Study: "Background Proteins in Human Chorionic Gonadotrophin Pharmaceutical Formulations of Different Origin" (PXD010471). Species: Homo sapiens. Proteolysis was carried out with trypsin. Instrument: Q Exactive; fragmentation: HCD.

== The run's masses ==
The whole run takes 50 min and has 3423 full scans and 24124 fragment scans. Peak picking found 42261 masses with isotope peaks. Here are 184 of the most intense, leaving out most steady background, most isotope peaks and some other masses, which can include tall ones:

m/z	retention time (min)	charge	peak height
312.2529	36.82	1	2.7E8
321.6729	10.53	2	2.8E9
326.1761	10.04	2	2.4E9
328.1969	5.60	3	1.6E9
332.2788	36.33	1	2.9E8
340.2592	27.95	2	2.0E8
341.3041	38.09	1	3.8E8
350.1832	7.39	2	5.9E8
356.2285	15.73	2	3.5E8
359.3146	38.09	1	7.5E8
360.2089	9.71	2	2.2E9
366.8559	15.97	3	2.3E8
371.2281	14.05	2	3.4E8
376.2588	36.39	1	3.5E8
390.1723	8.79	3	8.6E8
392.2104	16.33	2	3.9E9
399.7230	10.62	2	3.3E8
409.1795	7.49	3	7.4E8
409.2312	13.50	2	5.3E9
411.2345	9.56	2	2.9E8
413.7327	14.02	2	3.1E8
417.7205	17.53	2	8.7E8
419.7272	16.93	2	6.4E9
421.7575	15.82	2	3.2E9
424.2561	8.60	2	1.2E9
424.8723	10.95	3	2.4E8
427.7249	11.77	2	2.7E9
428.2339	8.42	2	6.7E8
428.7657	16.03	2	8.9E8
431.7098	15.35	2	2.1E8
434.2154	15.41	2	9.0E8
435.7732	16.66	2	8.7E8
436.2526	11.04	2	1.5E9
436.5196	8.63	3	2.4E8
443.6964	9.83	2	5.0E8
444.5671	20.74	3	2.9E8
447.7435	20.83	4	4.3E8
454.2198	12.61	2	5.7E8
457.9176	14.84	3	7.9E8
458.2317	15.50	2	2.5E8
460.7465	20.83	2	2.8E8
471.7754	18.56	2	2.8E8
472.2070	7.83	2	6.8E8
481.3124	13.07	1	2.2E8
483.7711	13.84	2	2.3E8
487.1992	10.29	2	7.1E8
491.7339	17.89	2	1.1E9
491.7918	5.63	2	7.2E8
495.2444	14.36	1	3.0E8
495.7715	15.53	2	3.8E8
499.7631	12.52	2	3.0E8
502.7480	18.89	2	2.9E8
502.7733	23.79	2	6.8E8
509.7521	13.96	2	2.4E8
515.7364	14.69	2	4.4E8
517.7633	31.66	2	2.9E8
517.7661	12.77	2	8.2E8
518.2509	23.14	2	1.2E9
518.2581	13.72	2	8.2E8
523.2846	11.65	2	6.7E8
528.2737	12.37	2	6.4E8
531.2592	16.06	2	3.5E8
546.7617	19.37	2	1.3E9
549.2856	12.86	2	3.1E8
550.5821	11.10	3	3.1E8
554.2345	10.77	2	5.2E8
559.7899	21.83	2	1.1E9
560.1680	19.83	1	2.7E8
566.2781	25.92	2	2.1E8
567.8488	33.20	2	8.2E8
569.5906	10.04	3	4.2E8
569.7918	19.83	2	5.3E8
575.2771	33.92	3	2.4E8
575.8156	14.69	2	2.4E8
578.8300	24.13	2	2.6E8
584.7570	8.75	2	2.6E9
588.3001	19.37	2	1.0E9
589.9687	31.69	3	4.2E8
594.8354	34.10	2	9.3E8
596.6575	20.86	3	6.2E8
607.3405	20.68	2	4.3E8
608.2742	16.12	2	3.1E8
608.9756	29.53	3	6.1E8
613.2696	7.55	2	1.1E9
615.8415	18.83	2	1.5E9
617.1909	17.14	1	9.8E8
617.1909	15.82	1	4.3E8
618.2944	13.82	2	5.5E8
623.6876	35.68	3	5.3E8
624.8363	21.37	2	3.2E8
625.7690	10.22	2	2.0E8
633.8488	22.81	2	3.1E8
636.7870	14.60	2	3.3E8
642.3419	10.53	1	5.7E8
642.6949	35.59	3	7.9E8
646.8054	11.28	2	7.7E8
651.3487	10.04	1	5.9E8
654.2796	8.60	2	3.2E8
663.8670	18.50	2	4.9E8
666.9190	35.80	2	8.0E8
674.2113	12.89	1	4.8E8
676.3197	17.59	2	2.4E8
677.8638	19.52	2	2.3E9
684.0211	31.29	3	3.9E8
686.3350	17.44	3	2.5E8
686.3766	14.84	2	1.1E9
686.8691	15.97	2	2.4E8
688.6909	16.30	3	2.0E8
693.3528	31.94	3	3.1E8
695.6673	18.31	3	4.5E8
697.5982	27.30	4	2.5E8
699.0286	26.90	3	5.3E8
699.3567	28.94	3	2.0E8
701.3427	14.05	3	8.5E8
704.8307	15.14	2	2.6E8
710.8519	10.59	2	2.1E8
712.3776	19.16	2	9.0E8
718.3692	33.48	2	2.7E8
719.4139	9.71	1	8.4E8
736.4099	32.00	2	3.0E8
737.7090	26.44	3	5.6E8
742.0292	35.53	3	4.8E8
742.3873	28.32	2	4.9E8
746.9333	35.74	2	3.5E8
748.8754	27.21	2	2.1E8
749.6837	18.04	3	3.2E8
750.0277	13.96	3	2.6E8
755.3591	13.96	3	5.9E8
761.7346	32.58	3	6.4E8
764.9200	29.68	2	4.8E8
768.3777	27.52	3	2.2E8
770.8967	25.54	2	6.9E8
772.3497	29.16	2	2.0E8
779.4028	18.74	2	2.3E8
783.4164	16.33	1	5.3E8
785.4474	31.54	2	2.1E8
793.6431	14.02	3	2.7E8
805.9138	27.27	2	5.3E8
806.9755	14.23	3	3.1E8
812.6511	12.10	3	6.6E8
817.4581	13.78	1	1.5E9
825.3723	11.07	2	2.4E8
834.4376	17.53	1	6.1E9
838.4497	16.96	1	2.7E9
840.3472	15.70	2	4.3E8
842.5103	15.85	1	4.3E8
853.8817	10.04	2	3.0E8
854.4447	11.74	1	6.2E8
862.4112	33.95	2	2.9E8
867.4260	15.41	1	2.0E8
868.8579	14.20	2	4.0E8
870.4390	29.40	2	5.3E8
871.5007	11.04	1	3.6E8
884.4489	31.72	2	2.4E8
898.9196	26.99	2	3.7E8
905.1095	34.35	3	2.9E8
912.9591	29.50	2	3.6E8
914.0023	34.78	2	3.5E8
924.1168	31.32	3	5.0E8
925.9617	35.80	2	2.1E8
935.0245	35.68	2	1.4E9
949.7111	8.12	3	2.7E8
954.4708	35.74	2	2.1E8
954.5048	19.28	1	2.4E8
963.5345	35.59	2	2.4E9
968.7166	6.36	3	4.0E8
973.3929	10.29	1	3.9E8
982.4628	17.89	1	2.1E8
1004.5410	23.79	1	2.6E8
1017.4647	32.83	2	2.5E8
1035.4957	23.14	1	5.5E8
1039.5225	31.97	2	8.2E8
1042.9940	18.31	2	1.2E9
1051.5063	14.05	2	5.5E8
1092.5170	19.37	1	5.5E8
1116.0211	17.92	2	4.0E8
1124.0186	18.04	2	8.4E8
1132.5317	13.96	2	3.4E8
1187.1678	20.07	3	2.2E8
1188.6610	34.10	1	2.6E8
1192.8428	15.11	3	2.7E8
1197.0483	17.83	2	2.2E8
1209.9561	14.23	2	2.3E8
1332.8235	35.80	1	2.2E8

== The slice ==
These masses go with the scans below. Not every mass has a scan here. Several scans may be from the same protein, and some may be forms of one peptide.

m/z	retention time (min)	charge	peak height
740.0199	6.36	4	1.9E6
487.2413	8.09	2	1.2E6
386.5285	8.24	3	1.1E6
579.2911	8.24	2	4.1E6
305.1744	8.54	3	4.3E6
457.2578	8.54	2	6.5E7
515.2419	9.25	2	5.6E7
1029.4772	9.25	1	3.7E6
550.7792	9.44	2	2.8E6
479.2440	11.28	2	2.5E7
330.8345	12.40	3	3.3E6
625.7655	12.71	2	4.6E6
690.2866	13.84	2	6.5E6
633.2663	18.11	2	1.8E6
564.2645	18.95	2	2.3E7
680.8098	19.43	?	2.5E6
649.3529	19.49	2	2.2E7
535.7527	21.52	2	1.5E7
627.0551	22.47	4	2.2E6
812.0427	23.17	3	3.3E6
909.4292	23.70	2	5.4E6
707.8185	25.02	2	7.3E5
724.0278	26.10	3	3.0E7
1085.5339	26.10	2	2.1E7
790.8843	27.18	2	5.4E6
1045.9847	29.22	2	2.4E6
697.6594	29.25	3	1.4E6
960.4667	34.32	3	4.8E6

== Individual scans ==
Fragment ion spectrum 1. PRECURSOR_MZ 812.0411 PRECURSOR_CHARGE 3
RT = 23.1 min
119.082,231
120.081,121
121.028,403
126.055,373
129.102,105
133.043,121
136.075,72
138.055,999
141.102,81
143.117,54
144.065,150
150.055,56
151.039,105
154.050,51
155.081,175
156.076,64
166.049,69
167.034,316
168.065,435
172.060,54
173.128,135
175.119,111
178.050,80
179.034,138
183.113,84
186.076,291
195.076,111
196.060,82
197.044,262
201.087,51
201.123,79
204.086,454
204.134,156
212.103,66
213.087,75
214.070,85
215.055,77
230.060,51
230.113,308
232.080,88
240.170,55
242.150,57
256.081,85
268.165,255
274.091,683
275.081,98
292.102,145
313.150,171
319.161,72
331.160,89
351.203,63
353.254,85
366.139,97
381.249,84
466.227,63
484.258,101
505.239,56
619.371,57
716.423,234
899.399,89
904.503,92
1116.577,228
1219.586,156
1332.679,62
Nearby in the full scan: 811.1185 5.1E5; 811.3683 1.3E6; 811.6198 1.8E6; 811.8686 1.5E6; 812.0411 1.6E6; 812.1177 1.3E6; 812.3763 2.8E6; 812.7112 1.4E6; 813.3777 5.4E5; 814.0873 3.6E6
Annotated peaks:
y2 204.134
y3 319.161
y4 505.239
y7 899.399
b2 230.113
b3 331.160
y1-H2O 129.102
b2-H2O 212.103
b2-NH3 213.087
b3-H2O 313.150
imm F 120.081
imm C(cam) 133.043
Ranked matches:
- TQTVC[Carbamidomethyl]NFTDGALVQHQEWDGK (confidence 0.90)

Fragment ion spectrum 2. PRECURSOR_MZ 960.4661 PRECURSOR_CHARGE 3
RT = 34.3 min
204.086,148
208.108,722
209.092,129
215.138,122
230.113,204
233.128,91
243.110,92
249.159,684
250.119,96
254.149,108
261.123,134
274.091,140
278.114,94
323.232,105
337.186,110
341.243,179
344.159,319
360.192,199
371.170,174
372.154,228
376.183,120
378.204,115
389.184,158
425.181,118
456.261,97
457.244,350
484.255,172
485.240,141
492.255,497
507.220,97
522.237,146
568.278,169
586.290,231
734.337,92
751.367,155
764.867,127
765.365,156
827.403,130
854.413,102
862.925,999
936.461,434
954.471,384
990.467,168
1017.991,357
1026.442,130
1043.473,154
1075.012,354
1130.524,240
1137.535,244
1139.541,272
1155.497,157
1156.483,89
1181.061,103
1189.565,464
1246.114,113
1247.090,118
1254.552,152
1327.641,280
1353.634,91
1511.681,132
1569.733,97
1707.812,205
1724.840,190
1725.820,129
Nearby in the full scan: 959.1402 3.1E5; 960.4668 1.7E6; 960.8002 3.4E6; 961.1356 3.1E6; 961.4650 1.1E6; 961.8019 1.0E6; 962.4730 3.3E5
Annotated peaks:
y4 492.255
y6 751.367
y6^2 376.183
y8 1043.473
y8^2 522.237
y13^2 764.867
y15 1724.840
y15^2 862.925
y16^2 936.461
y17^2 1017.991
y18^2 1075.012
y20^2 1189.565
y21^2 1246.114
y22^2 1327.641
b3 389.184
y6-NH3 734.337
y8-NH3 1026.442
y9-NH3 1155.497
y10-NH3 1254.552
y11-NH3 1353.634
y13-NH3 1511.681
y15-NH3 1707.812
y15-NH3^2 854.413
y19-NH3^2 1130.524
y20-NH3^2 1181.061
b2-H2O 208.108
b2-NH3 209.092
b3-H2O 371.170
b3-NH3 372.154
b4-H2O 484.255
b4-NH3 485.240
b5-NH3 586.290
b7-H2O 827.403
b8-H2O 990.467
b9-H2O 1137.535
precursor-H2O^3 954.471
int(IT) 215.138
int(TQ) 230.113
int(PY-CO) 233.128
int(QN) 243.110
int(NY-CO) 250.119
int(PVG) 254.149
int(PY) 261.123
int(NY) 278.114
int(TQN) 344.159
int(YIT-H2O) 360.192
int(YIT) 378.204
int(NYF) 425.181
int(ITQN) 457.244
int(TQNY) 507.220
y13^2 M+1 765.365
Ranked matches:
- QPYITQNYFPVGTVVEYECRPGYR (confidence 0.90)

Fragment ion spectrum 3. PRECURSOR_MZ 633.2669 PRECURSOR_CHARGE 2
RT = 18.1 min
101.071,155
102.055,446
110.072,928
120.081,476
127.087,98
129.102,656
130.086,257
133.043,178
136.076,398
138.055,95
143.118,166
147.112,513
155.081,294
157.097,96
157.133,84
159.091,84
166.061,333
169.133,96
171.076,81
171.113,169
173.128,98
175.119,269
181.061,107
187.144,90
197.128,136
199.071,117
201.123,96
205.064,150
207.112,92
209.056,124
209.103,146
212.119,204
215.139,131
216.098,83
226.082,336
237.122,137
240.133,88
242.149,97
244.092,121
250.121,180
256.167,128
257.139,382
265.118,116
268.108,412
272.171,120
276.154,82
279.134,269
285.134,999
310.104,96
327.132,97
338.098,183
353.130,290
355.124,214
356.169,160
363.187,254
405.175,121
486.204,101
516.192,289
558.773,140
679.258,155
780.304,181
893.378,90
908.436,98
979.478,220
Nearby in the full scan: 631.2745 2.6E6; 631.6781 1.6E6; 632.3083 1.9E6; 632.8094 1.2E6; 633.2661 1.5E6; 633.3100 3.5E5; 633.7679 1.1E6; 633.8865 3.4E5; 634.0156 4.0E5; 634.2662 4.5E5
Annotated peaks:
y1 147.112
y2 250.121
y3 353.130
y4 516.192
y5 679.258
y6 780.304
b2 244.092
y1-H2O 129.102
y1-NH3 130.086
b2-H2O 226.082
b3-H2O 355.124
a1 102.055
a2 216.098
imm Y 136.076
Ranked matches:
- ENELTYYCCK (confidence 0.99)

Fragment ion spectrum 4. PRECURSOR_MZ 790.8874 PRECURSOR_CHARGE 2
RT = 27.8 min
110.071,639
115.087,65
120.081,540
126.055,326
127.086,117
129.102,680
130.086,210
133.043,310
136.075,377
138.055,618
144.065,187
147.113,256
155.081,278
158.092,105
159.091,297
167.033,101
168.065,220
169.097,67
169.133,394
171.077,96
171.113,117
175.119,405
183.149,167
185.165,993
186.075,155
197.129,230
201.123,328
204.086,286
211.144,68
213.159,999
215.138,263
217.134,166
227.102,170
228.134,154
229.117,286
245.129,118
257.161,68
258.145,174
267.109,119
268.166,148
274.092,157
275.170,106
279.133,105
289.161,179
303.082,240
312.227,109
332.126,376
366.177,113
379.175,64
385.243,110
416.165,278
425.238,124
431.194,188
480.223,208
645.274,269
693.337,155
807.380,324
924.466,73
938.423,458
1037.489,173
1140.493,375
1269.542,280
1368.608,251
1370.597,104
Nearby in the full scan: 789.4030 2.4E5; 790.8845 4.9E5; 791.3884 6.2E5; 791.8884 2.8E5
Annotated peaks:
y1 175.119
y3 379.175
y4 480.223
y6 693.337
y7 807.380
y8 938.423
y9 1037.489
y10 1140.493
y11 1269.542
y12 1368.608
b2 213.159
b3 312.227
y1-NH3 158.092
a2 185.165
int(VEC) 332.126
int(VVEC) 431.194
Ranked matches:
- LVVECVMNNVTCTR (confidence 0.99)

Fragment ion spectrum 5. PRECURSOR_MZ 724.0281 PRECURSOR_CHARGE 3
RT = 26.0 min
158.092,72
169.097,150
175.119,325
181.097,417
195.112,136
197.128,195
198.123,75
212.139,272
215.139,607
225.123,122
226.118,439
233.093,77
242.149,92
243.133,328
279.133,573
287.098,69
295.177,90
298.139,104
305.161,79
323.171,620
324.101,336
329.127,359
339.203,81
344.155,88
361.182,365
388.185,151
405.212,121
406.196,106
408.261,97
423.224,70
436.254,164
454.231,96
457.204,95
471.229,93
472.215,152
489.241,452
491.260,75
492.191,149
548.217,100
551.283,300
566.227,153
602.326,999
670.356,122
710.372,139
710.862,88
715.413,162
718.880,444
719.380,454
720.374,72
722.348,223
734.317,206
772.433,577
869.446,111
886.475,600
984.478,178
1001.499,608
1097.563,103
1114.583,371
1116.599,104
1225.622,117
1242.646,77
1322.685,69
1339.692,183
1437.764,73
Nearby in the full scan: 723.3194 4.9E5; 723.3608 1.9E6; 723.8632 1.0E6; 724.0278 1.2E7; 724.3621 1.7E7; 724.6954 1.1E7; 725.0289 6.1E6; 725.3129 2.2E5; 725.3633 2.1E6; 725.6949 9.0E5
Annotated peaks:
y1 175.119
y3 361.182
y3^2 181.097
y4 489.241
y5 602.326
y6 715.413
y7 772.433
y8 886.475
y9 1001.499
y10 1114.583
y11 1242.646
y12 1339.692
y12^2 670.356
y13^2 718.880
b2 243.133
b3 406.196
b4 566.227
b6 734.317
y1-NH3 158.092
y3-NH3 344.155
y4-H2O 471.229
y4-NH3 472.215
y8-NH3 869.446
y9-NH3 984.478
y10-NH3 1097.563
y11-NH3 1225.622
y12-NH3 1322.685
y13-NH3^2 710.372
b2-H2O 225.123
b3-H2O 388.185
b4-H2O 548.217
a2 215.139
int(PA) 169.097
int(PP) 195.112
int(PQ-CO) 198.123
int(PQ) 226.118
int(QI) 242.149
int(DNG) 287.098
int(PPQ) 323.171
int(YC[Carbamidomethyl]) 324.101
int(C[Carbamidomethyl]PA) 329.127
int(PQI) 339.203
int(PPQI) 436.254
int(PQID) 454.231
int(PAPPQ) 491.260
int(YC[Carbamidomethyl]PA) 492.191
int(PPQID) 551.283
y13^2 M+1 719.380
Ranked matches:
- EIYC[Carbamidomethyl]PAPPQIDNGIIQGER (confidence 0.99)

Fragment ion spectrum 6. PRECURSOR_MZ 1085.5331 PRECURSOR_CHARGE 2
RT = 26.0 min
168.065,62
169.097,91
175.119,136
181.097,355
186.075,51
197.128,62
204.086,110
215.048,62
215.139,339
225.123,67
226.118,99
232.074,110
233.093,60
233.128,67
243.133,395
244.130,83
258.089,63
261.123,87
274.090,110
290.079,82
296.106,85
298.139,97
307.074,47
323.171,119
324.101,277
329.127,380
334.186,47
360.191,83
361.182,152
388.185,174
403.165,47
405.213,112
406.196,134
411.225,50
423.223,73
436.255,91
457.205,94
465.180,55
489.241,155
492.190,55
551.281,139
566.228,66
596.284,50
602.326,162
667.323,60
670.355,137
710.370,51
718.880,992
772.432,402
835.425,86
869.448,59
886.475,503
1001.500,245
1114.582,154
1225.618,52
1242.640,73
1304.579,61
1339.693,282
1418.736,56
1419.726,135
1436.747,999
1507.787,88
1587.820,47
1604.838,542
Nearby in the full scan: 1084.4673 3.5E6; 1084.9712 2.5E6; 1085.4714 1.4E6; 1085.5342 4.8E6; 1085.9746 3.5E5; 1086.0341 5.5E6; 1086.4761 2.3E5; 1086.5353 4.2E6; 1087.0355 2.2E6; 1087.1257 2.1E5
Same neutral mass as scan 5, in a different charge state and at about the same time. Recurring here: that scan's y7, y8, y9, y10, y11, y12, y12^2 and y13^2.
Annotated peaks:
y1 175.119
y3 361.182
y4 489.241
y5 602.326
y7 772.432
y8 886.475
y9 1001.500
y10 1114.582
y11 1242.640
y12 1339.693
y12^2 670.355
y13 1436.747
y13^2 718.880
y14 1507.787
y15 1604.838
b2 243.133
b3 406.196
b4 566.228
y8-NH3 869.448
y11-NH3 1225.618
y13-H2O 1418.736
y13-NH3 1419.726
y13-NH3^2 710.370
y15-NH3 1587.820
b2-H2O 225.123
b3-H2O 388.185
a2 215.139
int(PA) 169.097
int(PQ) 226.118
int(C[Carbamidomethyl]P) 258.089
int(YC[Carbamidomethyl]-CO) 296.106
int(PPQ) 323.171
int(YC[Carbamidomethyl]) 324.101
int(C[Carbamidomethyl]PA) 329.127
int(PPQI) 436.255
int(YC[Carbamidomethyl]PA) 492.190
int(PPQID) 551.281
Ranked matches:
- EIYC[Carbamidomethyl]PAPPQIDNGIIQGER (confidence 0.99)

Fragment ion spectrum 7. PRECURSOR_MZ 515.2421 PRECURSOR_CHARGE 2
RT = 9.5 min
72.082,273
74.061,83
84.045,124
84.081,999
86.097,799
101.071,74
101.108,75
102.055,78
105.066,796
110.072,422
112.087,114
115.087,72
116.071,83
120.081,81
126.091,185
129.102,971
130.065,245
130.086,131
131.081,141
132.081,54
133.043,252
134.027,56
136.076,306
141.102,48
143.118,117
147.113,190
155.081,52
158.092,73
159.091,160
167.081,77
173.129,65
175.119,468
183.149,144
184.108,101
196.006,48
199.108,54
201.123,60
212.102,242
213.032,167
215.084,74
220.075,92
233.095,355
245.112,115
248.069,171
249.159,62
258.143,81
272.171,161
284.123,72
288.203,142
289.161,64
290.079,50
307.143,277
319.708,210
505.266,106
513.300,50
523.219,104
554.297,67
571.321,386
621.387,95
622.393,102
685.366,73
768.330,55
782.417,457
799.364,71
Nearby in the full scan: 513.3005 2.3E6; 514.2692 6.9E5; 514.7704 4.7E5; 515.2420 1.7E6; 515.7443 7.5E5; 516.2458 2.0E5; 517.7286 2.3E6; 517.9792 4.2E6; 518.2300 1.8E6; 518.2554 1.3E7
Annotated peaks:
y1 175.119
y2 288.203
y5 571.321
y6 685.366
y7 782.417
b2 248.069
y1-NH3 158.092
y5-NH3 554.297
a2 220.075
int(PGE) 284.123
imm E-H2O 84.045
imm L/I 86.097
imm E 102.055
imm R-NH3 112.087
imm C(cam) 133.043
Ranked matches:
- SC[Carbamidomethyl]PNPGEIR (confidence 0.98)

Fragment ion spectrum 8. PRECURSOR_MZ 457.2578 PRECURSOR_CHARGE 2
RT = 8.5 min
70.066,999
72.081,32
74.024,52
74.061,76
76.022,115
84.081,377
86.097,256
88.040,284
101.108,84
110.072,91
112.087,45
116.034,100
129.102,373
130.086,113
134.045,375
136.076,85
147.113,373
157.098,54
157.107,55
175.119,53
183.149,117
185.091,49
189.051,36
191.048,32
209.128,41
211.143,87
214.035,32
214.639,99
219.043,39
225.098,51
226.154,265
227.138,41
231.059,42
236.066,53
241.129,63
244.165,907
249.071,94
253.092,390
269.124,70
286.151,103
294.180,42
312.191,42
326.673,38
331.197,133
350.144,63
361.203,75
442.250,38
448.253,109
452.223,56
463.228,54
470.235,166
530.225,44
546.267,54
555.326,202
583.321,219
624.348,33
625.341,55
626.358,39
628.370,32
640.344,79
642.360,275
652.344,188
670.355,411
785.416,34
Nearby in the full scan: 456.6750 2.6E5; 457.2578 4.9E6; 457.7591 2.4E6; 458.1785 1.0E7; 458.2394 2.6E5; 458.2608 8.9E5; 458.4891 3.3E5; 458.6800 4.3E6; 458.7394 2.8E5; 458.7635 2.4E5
Annotated peaks:
y1 147.113
y2 244.165
y3 331.197
y6 628.370
b2 286.151
b4 470.235
b5 583.321
b6 670.355
y1-H2O 129.102
y1-NH3 130.086
y2-H2O 226.154
y2-NH3 227.138
b2-NH3 269.124
b4-H2O 452.223
b6-H2O 652.344
b6-H2O^2 326.673
a5 555.326
a6 642.360
precursor-H2O^2 448.253
int(PS-CO) 157.098
int(PS) 185.091
imm P 70.066
imm K-NH3 84.081
imm L/I 86.097
imm K 101.108
imm R-NH3 112.087
Ranked matches:
- REPSLSPK (confidence 0.99)

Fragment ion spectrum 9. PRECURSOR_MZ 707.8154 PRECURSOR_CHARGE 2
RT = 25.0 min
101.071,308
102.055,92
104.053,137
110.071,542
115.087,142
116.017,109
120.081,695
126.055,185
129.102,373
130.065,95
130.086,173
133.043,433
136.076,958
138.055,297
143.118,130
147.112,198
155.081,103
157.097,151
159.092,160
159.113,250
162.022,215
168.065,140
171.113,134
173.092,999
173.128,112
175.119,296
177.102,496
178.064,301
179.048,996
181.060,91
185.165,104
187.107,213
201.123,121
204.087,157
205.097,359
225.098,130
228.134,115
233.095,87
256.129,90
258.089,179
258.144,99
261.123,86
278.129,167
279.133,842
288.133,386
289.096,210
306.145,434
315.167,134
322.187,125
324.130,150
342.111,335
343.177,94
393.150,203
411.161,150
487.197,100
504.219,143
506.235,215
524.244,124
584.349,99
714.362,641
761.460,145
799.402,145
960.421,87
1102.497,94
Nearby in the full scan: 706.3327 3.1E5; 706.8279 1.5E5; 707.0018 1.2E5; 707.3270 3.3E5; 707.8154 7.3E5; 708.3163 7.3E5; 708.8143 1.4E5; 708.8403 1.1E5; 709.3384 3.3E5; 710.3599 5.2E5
Annotated peaks:
y1 179.048
y2 342.111
b2 205.097
b3 306.145
b9 960.421
b3-H2O 288.133
a2 177.102
int(GEH) 324.130
int(GEHS) 411.161
imm E 102.055
imm M 104.053
imm H 110.071
imm F 120.081
imm C(cam) 133.043
imm Y 136.076
Ranked matches:
- GFTMIGEHSIYC[Carbamidomethyl] (confidence 0.55)

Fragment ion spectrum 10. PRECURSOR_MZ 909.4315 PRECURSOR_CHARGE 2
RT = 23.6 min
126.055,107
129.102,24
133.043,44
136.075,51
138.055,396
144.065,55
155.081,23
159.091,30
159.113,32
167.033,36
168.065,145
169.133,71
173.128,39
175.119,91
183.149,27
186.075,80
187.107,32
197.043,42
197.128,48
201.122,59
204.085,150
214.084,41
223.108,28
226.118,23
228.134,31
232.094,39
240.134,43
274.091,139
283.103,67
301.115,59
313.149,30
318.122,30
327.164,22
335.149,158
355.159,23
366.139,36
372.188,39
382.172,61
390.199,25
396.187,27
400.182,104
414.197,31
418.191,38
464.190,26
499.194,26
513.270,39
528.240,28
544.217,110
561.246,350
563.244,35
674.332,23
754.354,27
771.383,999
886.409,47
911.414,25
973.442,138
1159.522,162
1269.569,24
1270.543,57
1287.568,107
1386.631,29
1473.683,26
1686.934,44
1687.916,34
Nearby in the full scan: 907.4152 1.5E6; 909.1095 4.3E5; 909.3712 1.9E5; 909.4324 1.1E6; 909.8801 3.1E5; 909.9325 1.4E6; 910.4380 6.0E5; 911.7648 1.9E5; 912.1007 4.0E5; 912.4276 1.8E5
Annotated peaks:
y1 175.119
y2 335.149
y3 464.190
y4 561.246
y5 674.332
y6 771.383
y7 886.409
y8 973.442
y9 1159.522
y10 1287.568
y11 1386.631
y12 1473.683
b2 201.122
y2-NH3 318.122
y4-NH3 544.217
y6-NH3 754.354
y10-H2O 1269.569
y10-NH3 1270.543
b3-H2O 240.134
b4-H2O 327.164
b5-H2O 414.197
b6-H2O 513.270
a2 173.128
int(SV-CO) 159.113
int(SV) 187.107
int(SGS-H2O) 214.084
int(VQ) 228.134
int(SGS) 232.094
imm C(cam) 133.043
imm W 159.091
Ranked matches:
- ISGSSVQWSDPLPEC[Carbamidomethyl]R (confidence 0.99)

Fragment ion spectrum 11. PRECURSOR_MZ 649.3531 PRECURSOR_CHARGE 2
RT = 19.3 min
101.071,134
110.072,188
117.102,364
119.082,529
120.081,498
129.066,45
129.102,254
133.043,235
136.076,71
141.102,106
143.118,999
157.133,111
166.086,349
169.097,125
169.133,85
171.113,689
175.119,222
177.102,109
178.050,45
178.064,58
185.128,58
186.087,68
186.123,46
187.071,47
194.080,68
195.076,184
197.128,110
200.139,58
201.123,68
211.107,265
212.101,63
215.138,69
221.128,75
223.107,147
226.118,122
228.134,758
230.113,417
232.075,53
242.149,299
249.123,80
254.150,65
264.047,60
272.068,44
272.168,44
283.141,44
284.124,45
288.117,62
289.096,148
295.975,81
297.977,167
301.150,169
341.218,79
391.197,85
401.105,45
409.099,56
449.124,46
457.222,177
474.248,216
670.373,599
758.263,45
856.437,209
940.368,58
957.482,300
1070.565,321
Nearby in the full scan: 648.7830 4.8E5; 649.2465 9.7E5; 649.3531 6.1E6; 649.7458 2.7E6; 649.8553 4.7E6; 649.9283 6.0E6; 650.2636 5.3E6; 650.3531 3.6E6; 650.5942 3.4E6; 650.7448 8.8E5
Annotated peaks:
y1 175.119
y4 474.248
y6 670.373
y8 856.437
y9 957.482
y10 1070.565
b2 228.134
b3 341.218
y4-NH3 457.222
b2-NH3 211.107
a2 200.139
int(GEP) 284.124
int(TGE) 288.117
imm Q 101.071
Ranked matches:
- VQLTGEPVPMAR (confidence 0.99)

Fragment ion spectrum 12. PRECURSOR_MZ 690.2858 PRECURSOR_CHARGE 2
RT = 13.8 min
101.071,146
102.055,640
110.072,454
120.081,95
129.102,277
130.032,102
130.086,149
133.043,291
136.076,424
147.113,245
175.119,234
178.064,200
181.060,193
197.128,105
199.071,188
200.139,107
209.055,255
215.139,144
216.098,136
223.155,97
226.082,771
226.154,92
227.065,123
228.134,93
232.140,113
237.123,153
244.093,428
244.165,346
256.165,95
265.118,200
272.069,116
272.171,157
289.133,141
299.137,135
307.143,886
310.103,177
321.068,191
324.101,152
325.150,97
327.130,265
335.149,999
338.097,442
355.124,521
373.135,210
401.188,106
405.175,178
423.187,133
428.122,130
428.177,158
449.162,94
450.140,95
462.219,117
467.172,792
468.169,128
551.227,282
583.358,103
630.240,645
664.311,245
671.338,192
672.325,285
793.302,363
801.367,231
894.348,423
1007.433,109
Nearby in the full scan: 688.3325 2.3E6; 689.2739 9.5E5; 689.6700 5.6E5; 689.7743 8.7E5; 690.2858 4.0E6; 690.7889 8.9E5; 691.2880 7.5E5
Relative to scan 3, this peptide measures about 114.04 Da heavier. Recurring here: scan 3's b2 and y1. Moved by the same mass: scan 3's y3 to 467.172, y4 to 630.240, y5 to 793.302, y6 to 894.348.
Annotated peaks:
y1 147.113
y2 307.143
y3 467.172
y4 630.240
y5 793.302
y6 894.348
y7 1007.433
b2 244.093
b3 373.135
y1-H2O 129.102
y1-NH3 130.086
y2-H2O 289.133
y3-H2O 449.162
b2-H2O 226.082
b2-NH3 227.065
b3-H2O 355.124
a1 102.055
a2 216.098
int(LT-H2O) 197.128
int(LT) 215.139
int(TY-CO) 237.123
int(TY) 265.118
int(C[Carbamidomethyl]C[Carbamidomethyl]) 321.068
int(YC[Carbamidomethyl]) 324.101
imm C(cam) 133.043
imm Y 136.076
Ranked matches:
- ENELTYYC[Carbamidomethyl]C[Carbamidomethyl]K (confidence 0.99)

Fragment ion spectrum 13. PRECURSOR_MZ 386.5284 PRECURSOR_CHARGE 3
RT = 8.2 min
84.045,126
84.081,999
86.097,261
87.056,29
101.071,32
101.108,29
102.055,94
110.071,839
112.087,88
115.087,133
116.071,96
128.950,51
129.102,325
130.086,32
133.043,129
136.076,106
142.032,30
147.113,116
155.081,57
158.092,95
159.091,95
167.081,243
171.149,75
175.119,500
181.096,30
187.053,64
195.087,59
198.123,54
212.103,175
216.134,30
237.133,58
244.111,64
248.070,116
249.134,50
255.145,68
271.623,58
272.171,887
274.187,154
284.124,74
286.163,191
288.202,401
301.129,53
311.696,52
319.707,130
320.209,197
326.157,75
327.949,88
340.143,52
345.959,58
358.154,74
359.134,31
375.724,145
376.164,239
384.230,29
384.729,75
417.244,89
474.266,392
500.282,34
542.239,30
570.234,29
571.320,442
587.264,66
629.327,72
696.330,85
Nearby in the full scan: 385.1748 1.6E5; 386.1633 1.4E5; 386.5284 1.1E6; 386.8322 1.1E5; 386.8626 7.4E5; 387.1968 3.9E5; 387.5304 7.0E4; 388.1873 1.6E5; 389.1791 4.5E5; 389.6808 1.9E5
Compared with scan 7, the neutral mass is about 128.09 Da heavier. The peaks in common include that scan's y1, y2 and y5. Moved by the same mass: that scan's b2 to 376.164 (b3 here).
Annotated peaks:
y1 175.119
y2 288.202
y3 417.244
y4 474.266
y5 571.320
y5^2 286.163
b2 216.134
b3 376.164
b5 587.264
y1-NH3 158.092
b2-H2O 198.123
b3-H2O 358.154
b3-NH3 359.134
b5-NH3 570.234
a1 101.108
int(PGE) 284.124
imm E-H2O 84.045
imm K-NH3 84.081
imm L/I 86.097
imm N 87.056
imm E 102.055
imm R-NH3 112.087
imm C(cam) 133.043
Ranked matches:
- KSC[Carbamidomethyl]PNPGEIR (confidence 0.99)

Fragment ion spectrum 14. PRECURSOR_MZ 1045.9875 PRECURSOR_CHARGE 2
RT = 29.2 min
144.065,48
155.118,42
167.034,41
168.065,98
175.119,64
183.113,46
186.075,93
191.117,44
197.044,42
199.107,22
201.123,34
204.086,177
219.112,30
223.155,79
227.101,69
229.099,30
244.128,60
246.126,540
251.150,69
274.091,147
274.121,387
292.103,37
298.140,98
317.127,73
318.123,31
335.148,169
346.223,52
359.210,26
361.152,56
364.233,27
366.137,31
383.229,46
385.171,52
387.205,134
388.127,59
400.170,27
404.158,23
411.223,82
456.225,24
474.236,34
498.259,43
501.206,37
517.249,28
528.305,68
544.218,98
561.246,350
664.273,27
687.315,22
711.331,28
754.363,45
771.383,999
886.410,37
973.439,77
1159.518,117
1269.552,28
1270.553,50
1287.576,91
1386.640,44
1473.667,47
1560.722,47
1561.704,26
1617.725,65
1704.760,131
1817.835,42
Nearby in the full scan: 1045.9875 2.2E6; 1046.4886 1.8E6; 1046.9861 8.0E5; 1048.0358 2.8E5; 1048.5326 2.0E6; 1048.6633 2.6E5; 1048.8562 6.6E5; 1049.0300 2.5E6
Compared with scan 10, this peptide measures about 273.11 Da heavier. The peaks in common include scan 10's y4, y6, y7, y8, y9, y10, y11 and y12. Shifted by that mass: scan 10's b2 to 474.236 (b4 here).
Annotated peaks:
y1 175.119
y2 335.148
y4 561.246
y6 771.383
y7 886.410
y8 973.439
y9 1159.518
y10 1287.576
y11 1386.640
y12 1473.667
y13 1560.722
y14 1617.725
y15 1704.760
y16 1817.835
b2 274.121
b3 387.205
b4 474.236
y2-NH3 318.123
y4-NH3 544.218
y10-NH3 1270.553
b4-H2O 456.225
b7-H2O 687.315
a2 246.126
a3 359.210
int(IS-H2O) 183.113
int(PE-CO) 199.107
int(IS) 201.123
int(PE) 227.101
Ranked matches:
- C[Carbamidomethyl]LISGSSVQWSDPLPEC[Carbamidomethyl]R (confidence 0.99)

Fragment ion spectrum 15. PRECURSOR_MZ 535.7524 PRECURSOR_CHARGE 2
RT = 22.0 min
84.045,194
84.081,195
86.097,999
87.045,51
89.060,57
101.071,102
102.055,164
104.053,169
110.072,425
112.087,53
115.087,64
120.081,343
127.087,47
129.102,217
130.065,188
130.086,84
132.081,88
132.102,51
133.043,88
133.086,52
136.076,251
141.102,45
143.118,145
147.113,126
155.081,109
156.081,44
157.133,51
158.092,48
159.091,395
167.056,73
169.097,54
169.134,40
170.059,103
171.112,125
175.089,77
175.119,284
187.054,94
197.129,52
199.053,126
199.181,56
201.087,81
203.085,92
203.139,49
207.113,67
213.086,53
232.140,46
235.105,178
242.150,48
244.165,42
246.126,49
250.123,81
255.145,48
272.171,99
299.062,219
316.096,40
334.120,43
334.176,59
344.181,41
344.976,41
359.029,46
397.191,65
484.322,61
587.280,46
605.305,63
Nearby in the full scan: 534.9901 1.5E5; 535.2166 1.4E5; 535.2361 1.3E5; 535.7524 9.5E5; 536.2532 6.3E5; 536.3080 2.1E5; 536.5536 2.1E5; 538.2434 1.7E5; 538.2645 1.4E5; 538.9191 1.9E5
Annotated peaks:
y1 147.113
y2 250.123
y3 397.191
y1-H2O 129.102
y1-NH3 130.086
a2 246.126
imm E-H2O 84.045
imm K-NH3 84.081
imm E 102.055
imm F 120.081
imm W 159.091
Ranked matches:
- WSTAVEFCK (confidence 0.40)

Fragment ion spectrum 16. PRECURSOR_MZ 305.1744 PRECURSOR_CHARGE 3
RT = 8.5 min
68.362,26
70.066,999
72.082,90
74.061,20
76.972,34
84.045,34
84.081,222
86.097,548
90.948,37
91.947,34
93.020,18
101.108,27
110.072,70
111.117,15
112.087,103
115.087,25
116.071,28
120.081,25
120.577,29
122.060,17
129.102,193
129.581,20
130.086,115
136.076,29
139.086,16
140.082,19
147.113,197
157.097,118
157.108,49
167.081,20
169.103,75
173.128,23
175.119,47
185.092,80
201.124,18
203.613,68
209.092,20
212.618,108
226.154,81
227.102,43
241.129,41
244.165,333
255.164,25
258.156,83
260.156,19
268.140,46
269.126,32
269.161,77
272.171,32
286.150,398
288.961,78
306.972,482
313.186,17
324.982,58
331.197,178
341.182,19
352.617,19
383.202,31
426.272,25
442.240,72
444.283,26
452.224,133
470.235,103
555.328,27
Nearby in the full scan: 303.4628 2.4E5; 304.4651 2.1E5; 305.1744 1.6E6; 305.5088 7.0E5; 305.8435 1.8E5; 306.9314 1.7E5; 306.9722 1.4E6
The same neutral mass as scan 8, at another charge and at about the same time. The peaks in common include scan 8's b2, b4, y1, y2 and y3.
Annotated peaks:
y1 147.113
y1^2 74.061
y2 244.165
y3 331.197
y4 444.283
b2 286.150
b3 383.202
b4 470.235
y1-H2O 129.102
y1-NH3 130.086
y2-H2O 226.154
y3-H2O 313.186
y3-H2O^2 157.097
y4-H2O 426.272
b2-H2O 268.140
b2-NH3 269.126
b4-H2O 452.224
a2 258.156
a4 442.240
int(PS-H2O) 167.081
int(SL-CO) 173.128
int(PS) 185.092
int(SL) 201.124
int(EP-H2O) 209.092
int(EP) 227.102
imm P 70.066
imm E-H2O 84.045
imm K-NH3 84.081
imm L/I 86.097
imm K 101.108
imm R-NH3 112.087
Ranked matches:
- REPSLSPK (confidence 0.99)

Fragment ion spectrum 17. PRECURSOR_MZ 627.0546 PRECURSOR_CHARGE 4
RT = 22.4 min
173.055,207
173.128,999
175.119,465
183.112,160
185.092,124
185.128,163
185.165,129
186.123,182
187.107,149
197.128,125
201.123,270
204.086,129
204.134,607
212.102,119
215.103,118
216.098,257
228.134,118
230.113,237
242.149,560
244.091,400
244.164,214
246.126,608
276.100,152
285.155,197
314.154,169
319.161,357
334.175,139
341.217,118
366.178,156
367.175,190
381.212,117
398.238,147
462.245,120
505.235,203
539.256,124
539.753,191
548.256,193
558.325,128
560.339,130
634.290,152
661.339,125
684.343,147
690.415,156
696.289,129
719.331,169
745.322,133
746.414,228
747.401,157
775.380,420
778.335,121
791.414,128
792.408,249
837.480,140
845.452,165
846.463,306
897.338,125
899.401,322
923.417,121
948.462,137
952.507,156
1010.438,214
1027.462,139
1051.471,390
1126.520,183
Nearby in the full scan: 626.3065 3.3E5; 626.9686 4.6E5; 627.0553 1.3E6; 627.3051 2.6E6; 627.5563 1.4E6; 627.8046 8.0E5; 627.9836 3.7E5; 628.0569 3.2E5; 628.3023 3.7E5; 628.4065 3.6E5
Compared with scan 1, this peptide measures about 71.09 Da heavier. Recurring here: scan 1's y2, y3, y4 and y7.
Annotated peaks:
y2 204.134
y3 319.161
y4 505.235
y5 634.290
y7 899.401
y8 1027.462
y9 1126.520
y12^2 684.343
b5 558.325
b6 661.339
b7 775.380
y2-H2O 186.123
y2-NH3 187.107
y6-NH3 745.322
y8-NH3 1010.438
int(GAL) 242.149
int(DGA) 244.091
int(LVQ) 341.217
Ranked matches:
- KTQTVCNFTDGALVQHQEWDGK (confidence 0.99)

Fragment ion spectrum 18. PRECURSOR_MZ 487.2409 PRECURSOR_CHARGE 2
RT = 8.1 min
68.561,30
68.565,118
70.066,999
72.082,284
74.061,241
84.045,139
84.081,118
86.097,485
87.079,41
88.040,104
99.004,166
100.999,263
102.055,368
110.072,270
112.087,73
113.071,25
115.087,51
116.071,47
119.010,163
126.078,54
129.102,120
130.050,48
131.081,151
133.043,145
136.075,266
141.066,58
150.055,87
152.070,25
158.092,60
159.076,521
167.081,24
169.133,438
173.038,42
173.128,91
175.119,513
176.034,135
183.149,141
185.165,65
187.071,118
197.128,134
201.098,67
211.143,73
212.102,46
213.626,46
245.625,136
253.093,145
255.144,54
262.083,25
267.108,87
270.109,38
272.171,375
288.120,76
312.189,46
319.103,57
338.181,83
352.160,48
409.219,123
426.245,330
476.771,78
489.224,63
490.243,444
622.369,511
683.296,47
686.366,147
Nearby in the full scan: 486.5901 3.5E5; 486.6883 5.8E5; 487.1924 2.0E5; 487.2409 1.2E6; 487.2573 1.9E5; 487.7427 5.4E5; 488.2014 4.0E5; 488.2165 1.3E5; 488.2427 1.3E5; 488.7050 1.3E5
Annotated peaks:
y1 175.119
y4 490.243
y4^2 245.625
y6 686.366
b2 159.076
b3 288.120
y1-NH3 158.092
y4-CH4SO 426.245
y4-CH4SO^2 213.626
y6-CH4SO 622.369
b2-H2O 141.066
b3-H2O 270.109
a1 74.061
a2 131.081
imm P 70.066
imm V 72.082
imm E-H2O 84.045
imm E 102.055
imm R-NH3 112.087
Ranked matches:
- TGEPVPM[Oxidation]AR (confidence 0.70)
- TGEPVP[Oxidation]MAR (confidence 0.25)
Too few site-determining ions to place the modification firmly.

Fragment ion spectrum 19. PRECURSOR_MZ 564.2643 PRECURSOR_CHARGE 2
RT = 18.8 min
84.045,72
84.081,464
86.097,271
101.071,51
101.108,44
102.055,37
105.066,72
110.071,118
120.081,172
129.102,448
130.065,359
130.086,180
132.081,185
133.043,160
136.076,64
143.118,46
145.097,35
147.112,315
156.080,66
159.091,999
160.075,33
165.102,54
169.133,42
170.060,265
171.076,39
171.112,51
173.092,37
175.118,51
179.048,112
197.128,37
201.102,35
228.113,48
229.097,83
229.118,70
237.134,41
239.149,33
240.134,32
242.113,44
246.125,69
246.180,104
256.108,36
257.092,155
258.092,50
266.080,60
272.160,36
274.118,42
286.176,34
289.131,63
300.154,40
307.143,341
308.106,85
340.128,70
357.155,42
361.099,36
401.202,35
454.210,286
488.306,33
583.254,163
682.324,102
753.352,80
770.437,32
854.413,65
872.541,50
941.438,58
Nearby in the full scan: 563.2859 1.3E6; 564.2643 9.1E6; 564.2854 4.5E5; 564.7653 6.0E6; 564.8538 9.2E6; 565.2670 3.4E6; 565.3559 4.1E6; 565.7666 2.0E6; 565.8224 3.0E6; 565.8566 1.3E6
Annotated peaks:
y1 147.112
y2 307.143
y3 454.210
y4 583.254
y5 682.324
y6 753.352
y7 854.413
y8 941.438
b2 274.118
y1-H2O 129.102
y1-NH3 130.086
y2-H2O 289.131
b2-H2O 256.108
b3-H2O 357.155
a2 246.125
int(TAV) 272.160
int(AVE) 300.154
int(TAVE) 401.202
imm E-H2O 84.045
imm K-NH3 84.081
imm K 101.108
imm E 102.055
imm F 120.081
imm C(cam) 133.043
imm W 159.091
Ranked matches:
- WSTAVEFC[Carbamidomethyl]K (confidence 0.99)

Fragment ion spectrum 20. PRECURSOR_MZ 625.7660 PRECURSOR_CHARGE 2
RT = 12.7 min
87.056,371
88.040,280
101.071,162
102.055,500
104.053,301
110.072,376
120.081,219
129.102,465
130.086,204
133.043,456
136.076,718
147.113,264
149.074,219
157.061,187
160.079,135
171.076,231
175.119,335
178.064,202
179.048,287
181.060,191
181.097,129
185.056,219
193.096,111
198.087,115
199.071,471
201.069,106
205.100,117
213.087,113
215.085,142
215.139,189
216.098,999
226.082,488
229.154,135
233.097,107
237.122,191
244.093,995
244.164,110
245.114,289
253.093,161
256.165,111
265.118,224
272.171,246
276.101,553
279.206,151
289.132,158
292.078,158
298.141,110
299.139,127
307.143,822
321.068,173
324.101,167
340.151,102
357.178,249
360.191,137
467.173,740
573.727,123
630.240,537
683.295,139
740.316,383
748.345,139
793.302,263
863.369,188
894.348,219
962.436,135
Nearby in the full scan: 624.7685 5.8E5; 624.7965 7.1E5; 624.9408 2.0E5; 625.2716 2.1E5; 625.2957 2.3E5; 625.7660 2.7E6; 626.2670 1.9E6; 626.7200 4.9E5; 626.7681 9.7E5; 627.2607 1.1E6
Relative to scan 12, the neutral mass is about 129.04 Da lighter. The peaks in common include scan 12's y1, y2, y3, y4, y5 and y6. Moved by the same mass: scan 12's b3 to 244.093 (b2 here).
Annotated peaks:
y1 147.113
y2 307.143
y3 467.173
y4 630.240
y5 793.302
y6 894.348
b2 244.093
b3 357.178
y1-H2O 129.102
y1-NH3 130.086
y2-H2O 289.132
b2-H2O 226.082
b3-NH3 340.151
a1 87.056
a2 216.098
imm E 102.055
imm C(cam) 133.043
imm Y 136.076
Ranked matches:
- NELTYYC[Carbamidomethyl]C[Carbamidomethyl]K (confidence 0.99)

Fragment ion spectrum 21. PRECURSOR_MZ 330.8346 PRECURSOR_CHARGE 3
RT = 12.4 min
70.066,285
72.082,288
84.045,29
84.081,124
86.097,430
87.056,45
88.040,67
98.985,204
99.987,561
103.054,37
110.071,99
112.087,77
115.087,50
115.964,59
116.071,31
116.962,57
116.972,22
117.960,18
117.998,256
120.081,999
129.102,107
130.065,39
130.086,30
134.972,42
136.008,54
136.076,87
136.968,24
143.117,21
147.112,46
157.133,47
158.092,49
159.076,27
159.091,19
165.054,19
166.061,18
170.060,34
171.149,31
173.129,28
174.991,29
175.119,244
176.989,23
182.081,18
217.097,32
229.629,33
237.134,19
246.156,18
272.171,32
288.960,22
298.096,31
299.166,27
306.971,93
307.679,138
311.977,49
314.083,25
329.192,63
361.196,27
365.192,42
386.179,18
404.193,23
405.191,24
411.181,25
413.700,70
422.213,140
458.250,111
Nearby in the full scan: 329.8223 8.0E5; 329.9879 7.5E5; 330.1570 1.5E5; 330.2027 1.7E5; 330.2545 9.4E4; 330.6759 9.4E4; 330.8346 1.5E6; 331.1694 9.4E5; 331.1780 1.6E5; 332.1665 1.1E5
Annotated peaks:
y1 175.119
y2 361.196
y3 458.250
y3^2 229.629
y4^2 307.679
y5^2 365.192
y6^2 422.213
y1-NH3 158.092
y4-NH3^2 299.166
y6-NH3^2 413.700
int(NDR) 386.179
imm P 70.066
imm N 87.056
imm D 88.040
imm R-NH3 112.087
imm F 120.081
imm W 159.091
Ranked matches:
- FNDRPWR (confidence 0.99)

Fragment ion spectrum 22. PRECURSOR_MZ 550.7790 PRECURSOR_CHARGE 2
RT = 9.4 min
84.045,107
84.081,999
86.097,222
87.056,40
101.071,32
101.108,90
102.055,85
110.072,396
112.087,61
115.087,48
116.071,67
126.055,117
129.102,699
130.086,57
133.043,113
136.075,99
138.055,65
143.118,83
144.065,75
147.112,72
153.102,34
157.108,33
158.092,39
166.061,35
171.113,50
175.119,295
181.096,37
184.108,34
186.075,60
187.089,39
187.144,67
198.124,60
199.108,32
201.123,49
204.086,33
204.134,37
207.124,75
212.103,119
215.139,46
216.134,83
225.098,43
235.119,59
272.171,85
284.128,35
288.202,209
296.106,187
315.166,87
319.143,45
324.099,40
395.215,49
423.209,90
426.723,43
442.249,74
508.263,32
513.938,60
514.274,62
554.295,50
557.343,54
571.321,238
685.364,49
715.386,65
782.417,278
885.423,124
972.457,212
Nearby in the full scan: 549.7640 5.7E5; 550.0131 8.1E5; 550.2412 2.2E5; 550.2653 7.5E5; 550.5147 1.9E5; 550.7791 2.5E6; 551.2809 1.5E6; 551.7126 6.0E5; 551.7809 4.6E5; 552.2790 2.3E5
Against scan 13, the neutral mass is about 57.02 Da lighter. The peaks in common include that scan's b2, y1, y2 and y5. Moved by the same mass: that scan's b3 to 319.143.
Annotated peaks:
y1 175.119
y2 288.202
y5 571.321
y6 685.364
y7 782.417
y8 885.423
y9 972.457
b2 216.134
b3 319.143
y1-H2O 157.108
y1-NH3 158.092
y5-NH3 554.295
b2-H2O 198.124
b2-NH3 199.108
a1 101.108
imm E-H2O 84.045
imm K-NH3 84.081
imm L/I 86.097
imm N 87.056
imm E 102.055
imm R-NH3 112.087
Ranked matches:
- KSCPNPGEIR (confidence 0.99)

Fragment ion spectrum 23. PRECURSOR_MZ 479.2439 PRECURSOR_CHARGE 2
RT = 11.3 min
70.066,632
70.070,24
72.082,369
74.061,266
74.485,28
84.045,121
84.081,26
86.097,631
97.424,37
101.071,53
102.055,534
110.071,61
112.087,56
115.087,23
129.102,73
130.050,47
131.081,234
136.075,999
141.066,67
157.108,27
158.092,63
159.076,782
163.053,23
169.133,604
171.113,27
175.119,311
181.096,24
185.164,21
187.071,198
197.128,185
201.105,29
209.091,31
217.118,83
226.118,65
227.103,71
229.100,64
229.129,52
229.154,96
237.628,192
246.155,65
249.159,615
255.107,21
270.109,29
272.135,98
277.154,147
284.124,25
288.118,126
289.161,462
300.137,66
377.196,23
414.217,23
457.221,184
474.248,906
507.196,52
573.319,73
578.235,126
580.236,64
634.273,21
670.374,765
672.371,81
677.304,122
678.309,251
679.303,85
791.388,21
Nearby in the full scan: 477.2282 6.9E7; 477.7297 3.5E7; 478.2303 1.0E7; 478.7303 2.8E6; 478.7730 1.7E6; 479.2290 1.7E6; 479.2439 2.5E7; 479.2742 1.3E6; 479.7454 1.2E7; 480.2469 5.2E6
Against scan 11, this peptide measures about 340.22 Da lighter. Shared peaks include that scan's y1, y4 and y6.
Annotated peaks:
y1 175.119
y2 246.155
y3 377.196
y4 474.248
y4^2 237.628
y5 573.319
y6 670.374
b2 159.076
b3 288.118
y1-H2O 157.108
y1-NH3 158.092
y2-NH3 229.129
y4-NH3 457.221
b2-H2O 141.066
b3-H2O 270.109
a1 74.061
a2 131.081
int(PV-CO) 169.133
int(GE) 187.071
int(PV) 197.128
int(PM-CO) 201.105
int(EP-H2O) 209.091
int(EP) 227.103
int(PM) 229.100
int(GEP) 284.124
int(PMA) 300.137
imm P 70.066
imm V 72.082
imm E-H2O 84.045
imm E 102.055
imm R-NH3 112.087
Ranked matches:
- TGEPVPMAR (confidence 0.99)

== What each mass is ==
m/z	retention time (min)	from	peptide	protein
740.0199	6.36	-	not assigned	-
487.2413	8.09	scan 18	TGEPVPM[Oxidation]AR (site uncertain)	PVR
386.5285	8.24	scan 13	KSC[Carbamidomethyl]PNPGEIR	CD55
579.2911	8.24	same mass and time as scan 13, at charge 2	KSC[Carbamidomethyl]PNPGEIR	CD55
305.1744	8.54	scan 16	REPSLSPK	CD55
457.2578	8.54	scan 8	REPSLSPK	CD55
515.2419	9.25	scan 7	SC[Carbamidomethyl]PNPGEIR	CD55
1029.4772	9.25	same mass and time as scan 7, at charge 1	SC[Carbamidomethyl]PNPGEIR	CD55
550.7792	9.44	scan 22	KSCPNPGEIR	CD55
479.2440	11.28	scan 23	TGEPVPMAR	PVR
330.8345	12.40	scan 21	FNDRPWR	LAMC1
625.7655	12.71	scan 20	NELTYYC[Carbamidomethyl]C[Carbamidomethyl]K	CD59
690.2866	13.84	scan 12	ENELTYYC[Carbamidomethyl]C[Carbamidomethyl]K	CD59
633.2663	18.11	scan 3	ENELTYYCCK	CD59
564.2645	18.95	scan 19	WSTAVEFC[Carbamidomethyl]K	CD55
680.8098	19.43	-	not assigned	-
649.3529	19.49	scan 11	VQLTGEPVPMAR	PVR
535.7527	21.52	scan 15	WSTAVEFCK (only a guess)	CD55, if the peptide is right
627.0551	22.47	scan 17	KTQTVCNFTDGALVQHQEWDGK	FABP5
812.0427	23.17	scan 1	TQTVC[Carbamidomethyl]NFTDGALVQHQEWDGK	FABP5 (or a close relative)
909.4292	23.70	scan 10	ISGSSVQWSDPLPEC[Carbamidomethyl]R	CD55
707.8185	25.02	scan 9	GFTMIGEHSIYC[Carbamidomethyl] (uncertain)	CD55, if the peptide is right
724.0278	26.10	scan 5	EIYC[Carbamidomethyl]PAPPQIDNGIIQGER	CD55
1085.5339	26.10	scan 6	EIYC[Carbamidomethyl]PAPPQIDNGIIQGER	CD55
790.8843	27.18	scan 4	LVVECVMNNVTCTR	FABP5
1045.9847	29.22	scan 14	C[Carbamidomethyl]LISGSSVQWSDPLPEC[Carbamidomethyl]R	CD55
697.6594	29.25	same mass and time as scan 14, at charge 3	C[Carbamidomethyl]LISGSSVQWSDPLPEC[Carbamidomethyl]R	CD55
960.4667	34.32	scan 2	QPYITQNYFPVGTVVEYECRPGYR	CD55

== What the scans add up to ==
- Scans 1, 4 and 17: 3 peptides of Fatty acid-binding protein 5 (FABP5, Q01469). These scans cover residues 82-103 and 116-129 of its 135 residues. 1 of the peptides could also come from a close relative.
- Scans 2, 5, 6, 7, 8, 10, 13, 14, 16, 19 and 22: 8 peptides of Complement decay-accelerating factor (CD55, P08174). These scans cover residues 111-142, 151-159, 161-170 and 204-240 of its 381 residues. Scans 9 and 15 may belong here too.
- Scans 3, 12 and 20: 2 peptides of CD59 glycoprotein (CD59, P13987). These scans cover residues 81-90 of its 128 residues.
- Scans 11, 18 and 23: 2 peptides of Poliovirus receptor (PVR, P15151). These scans cover residues 154-165 of its 417 residues.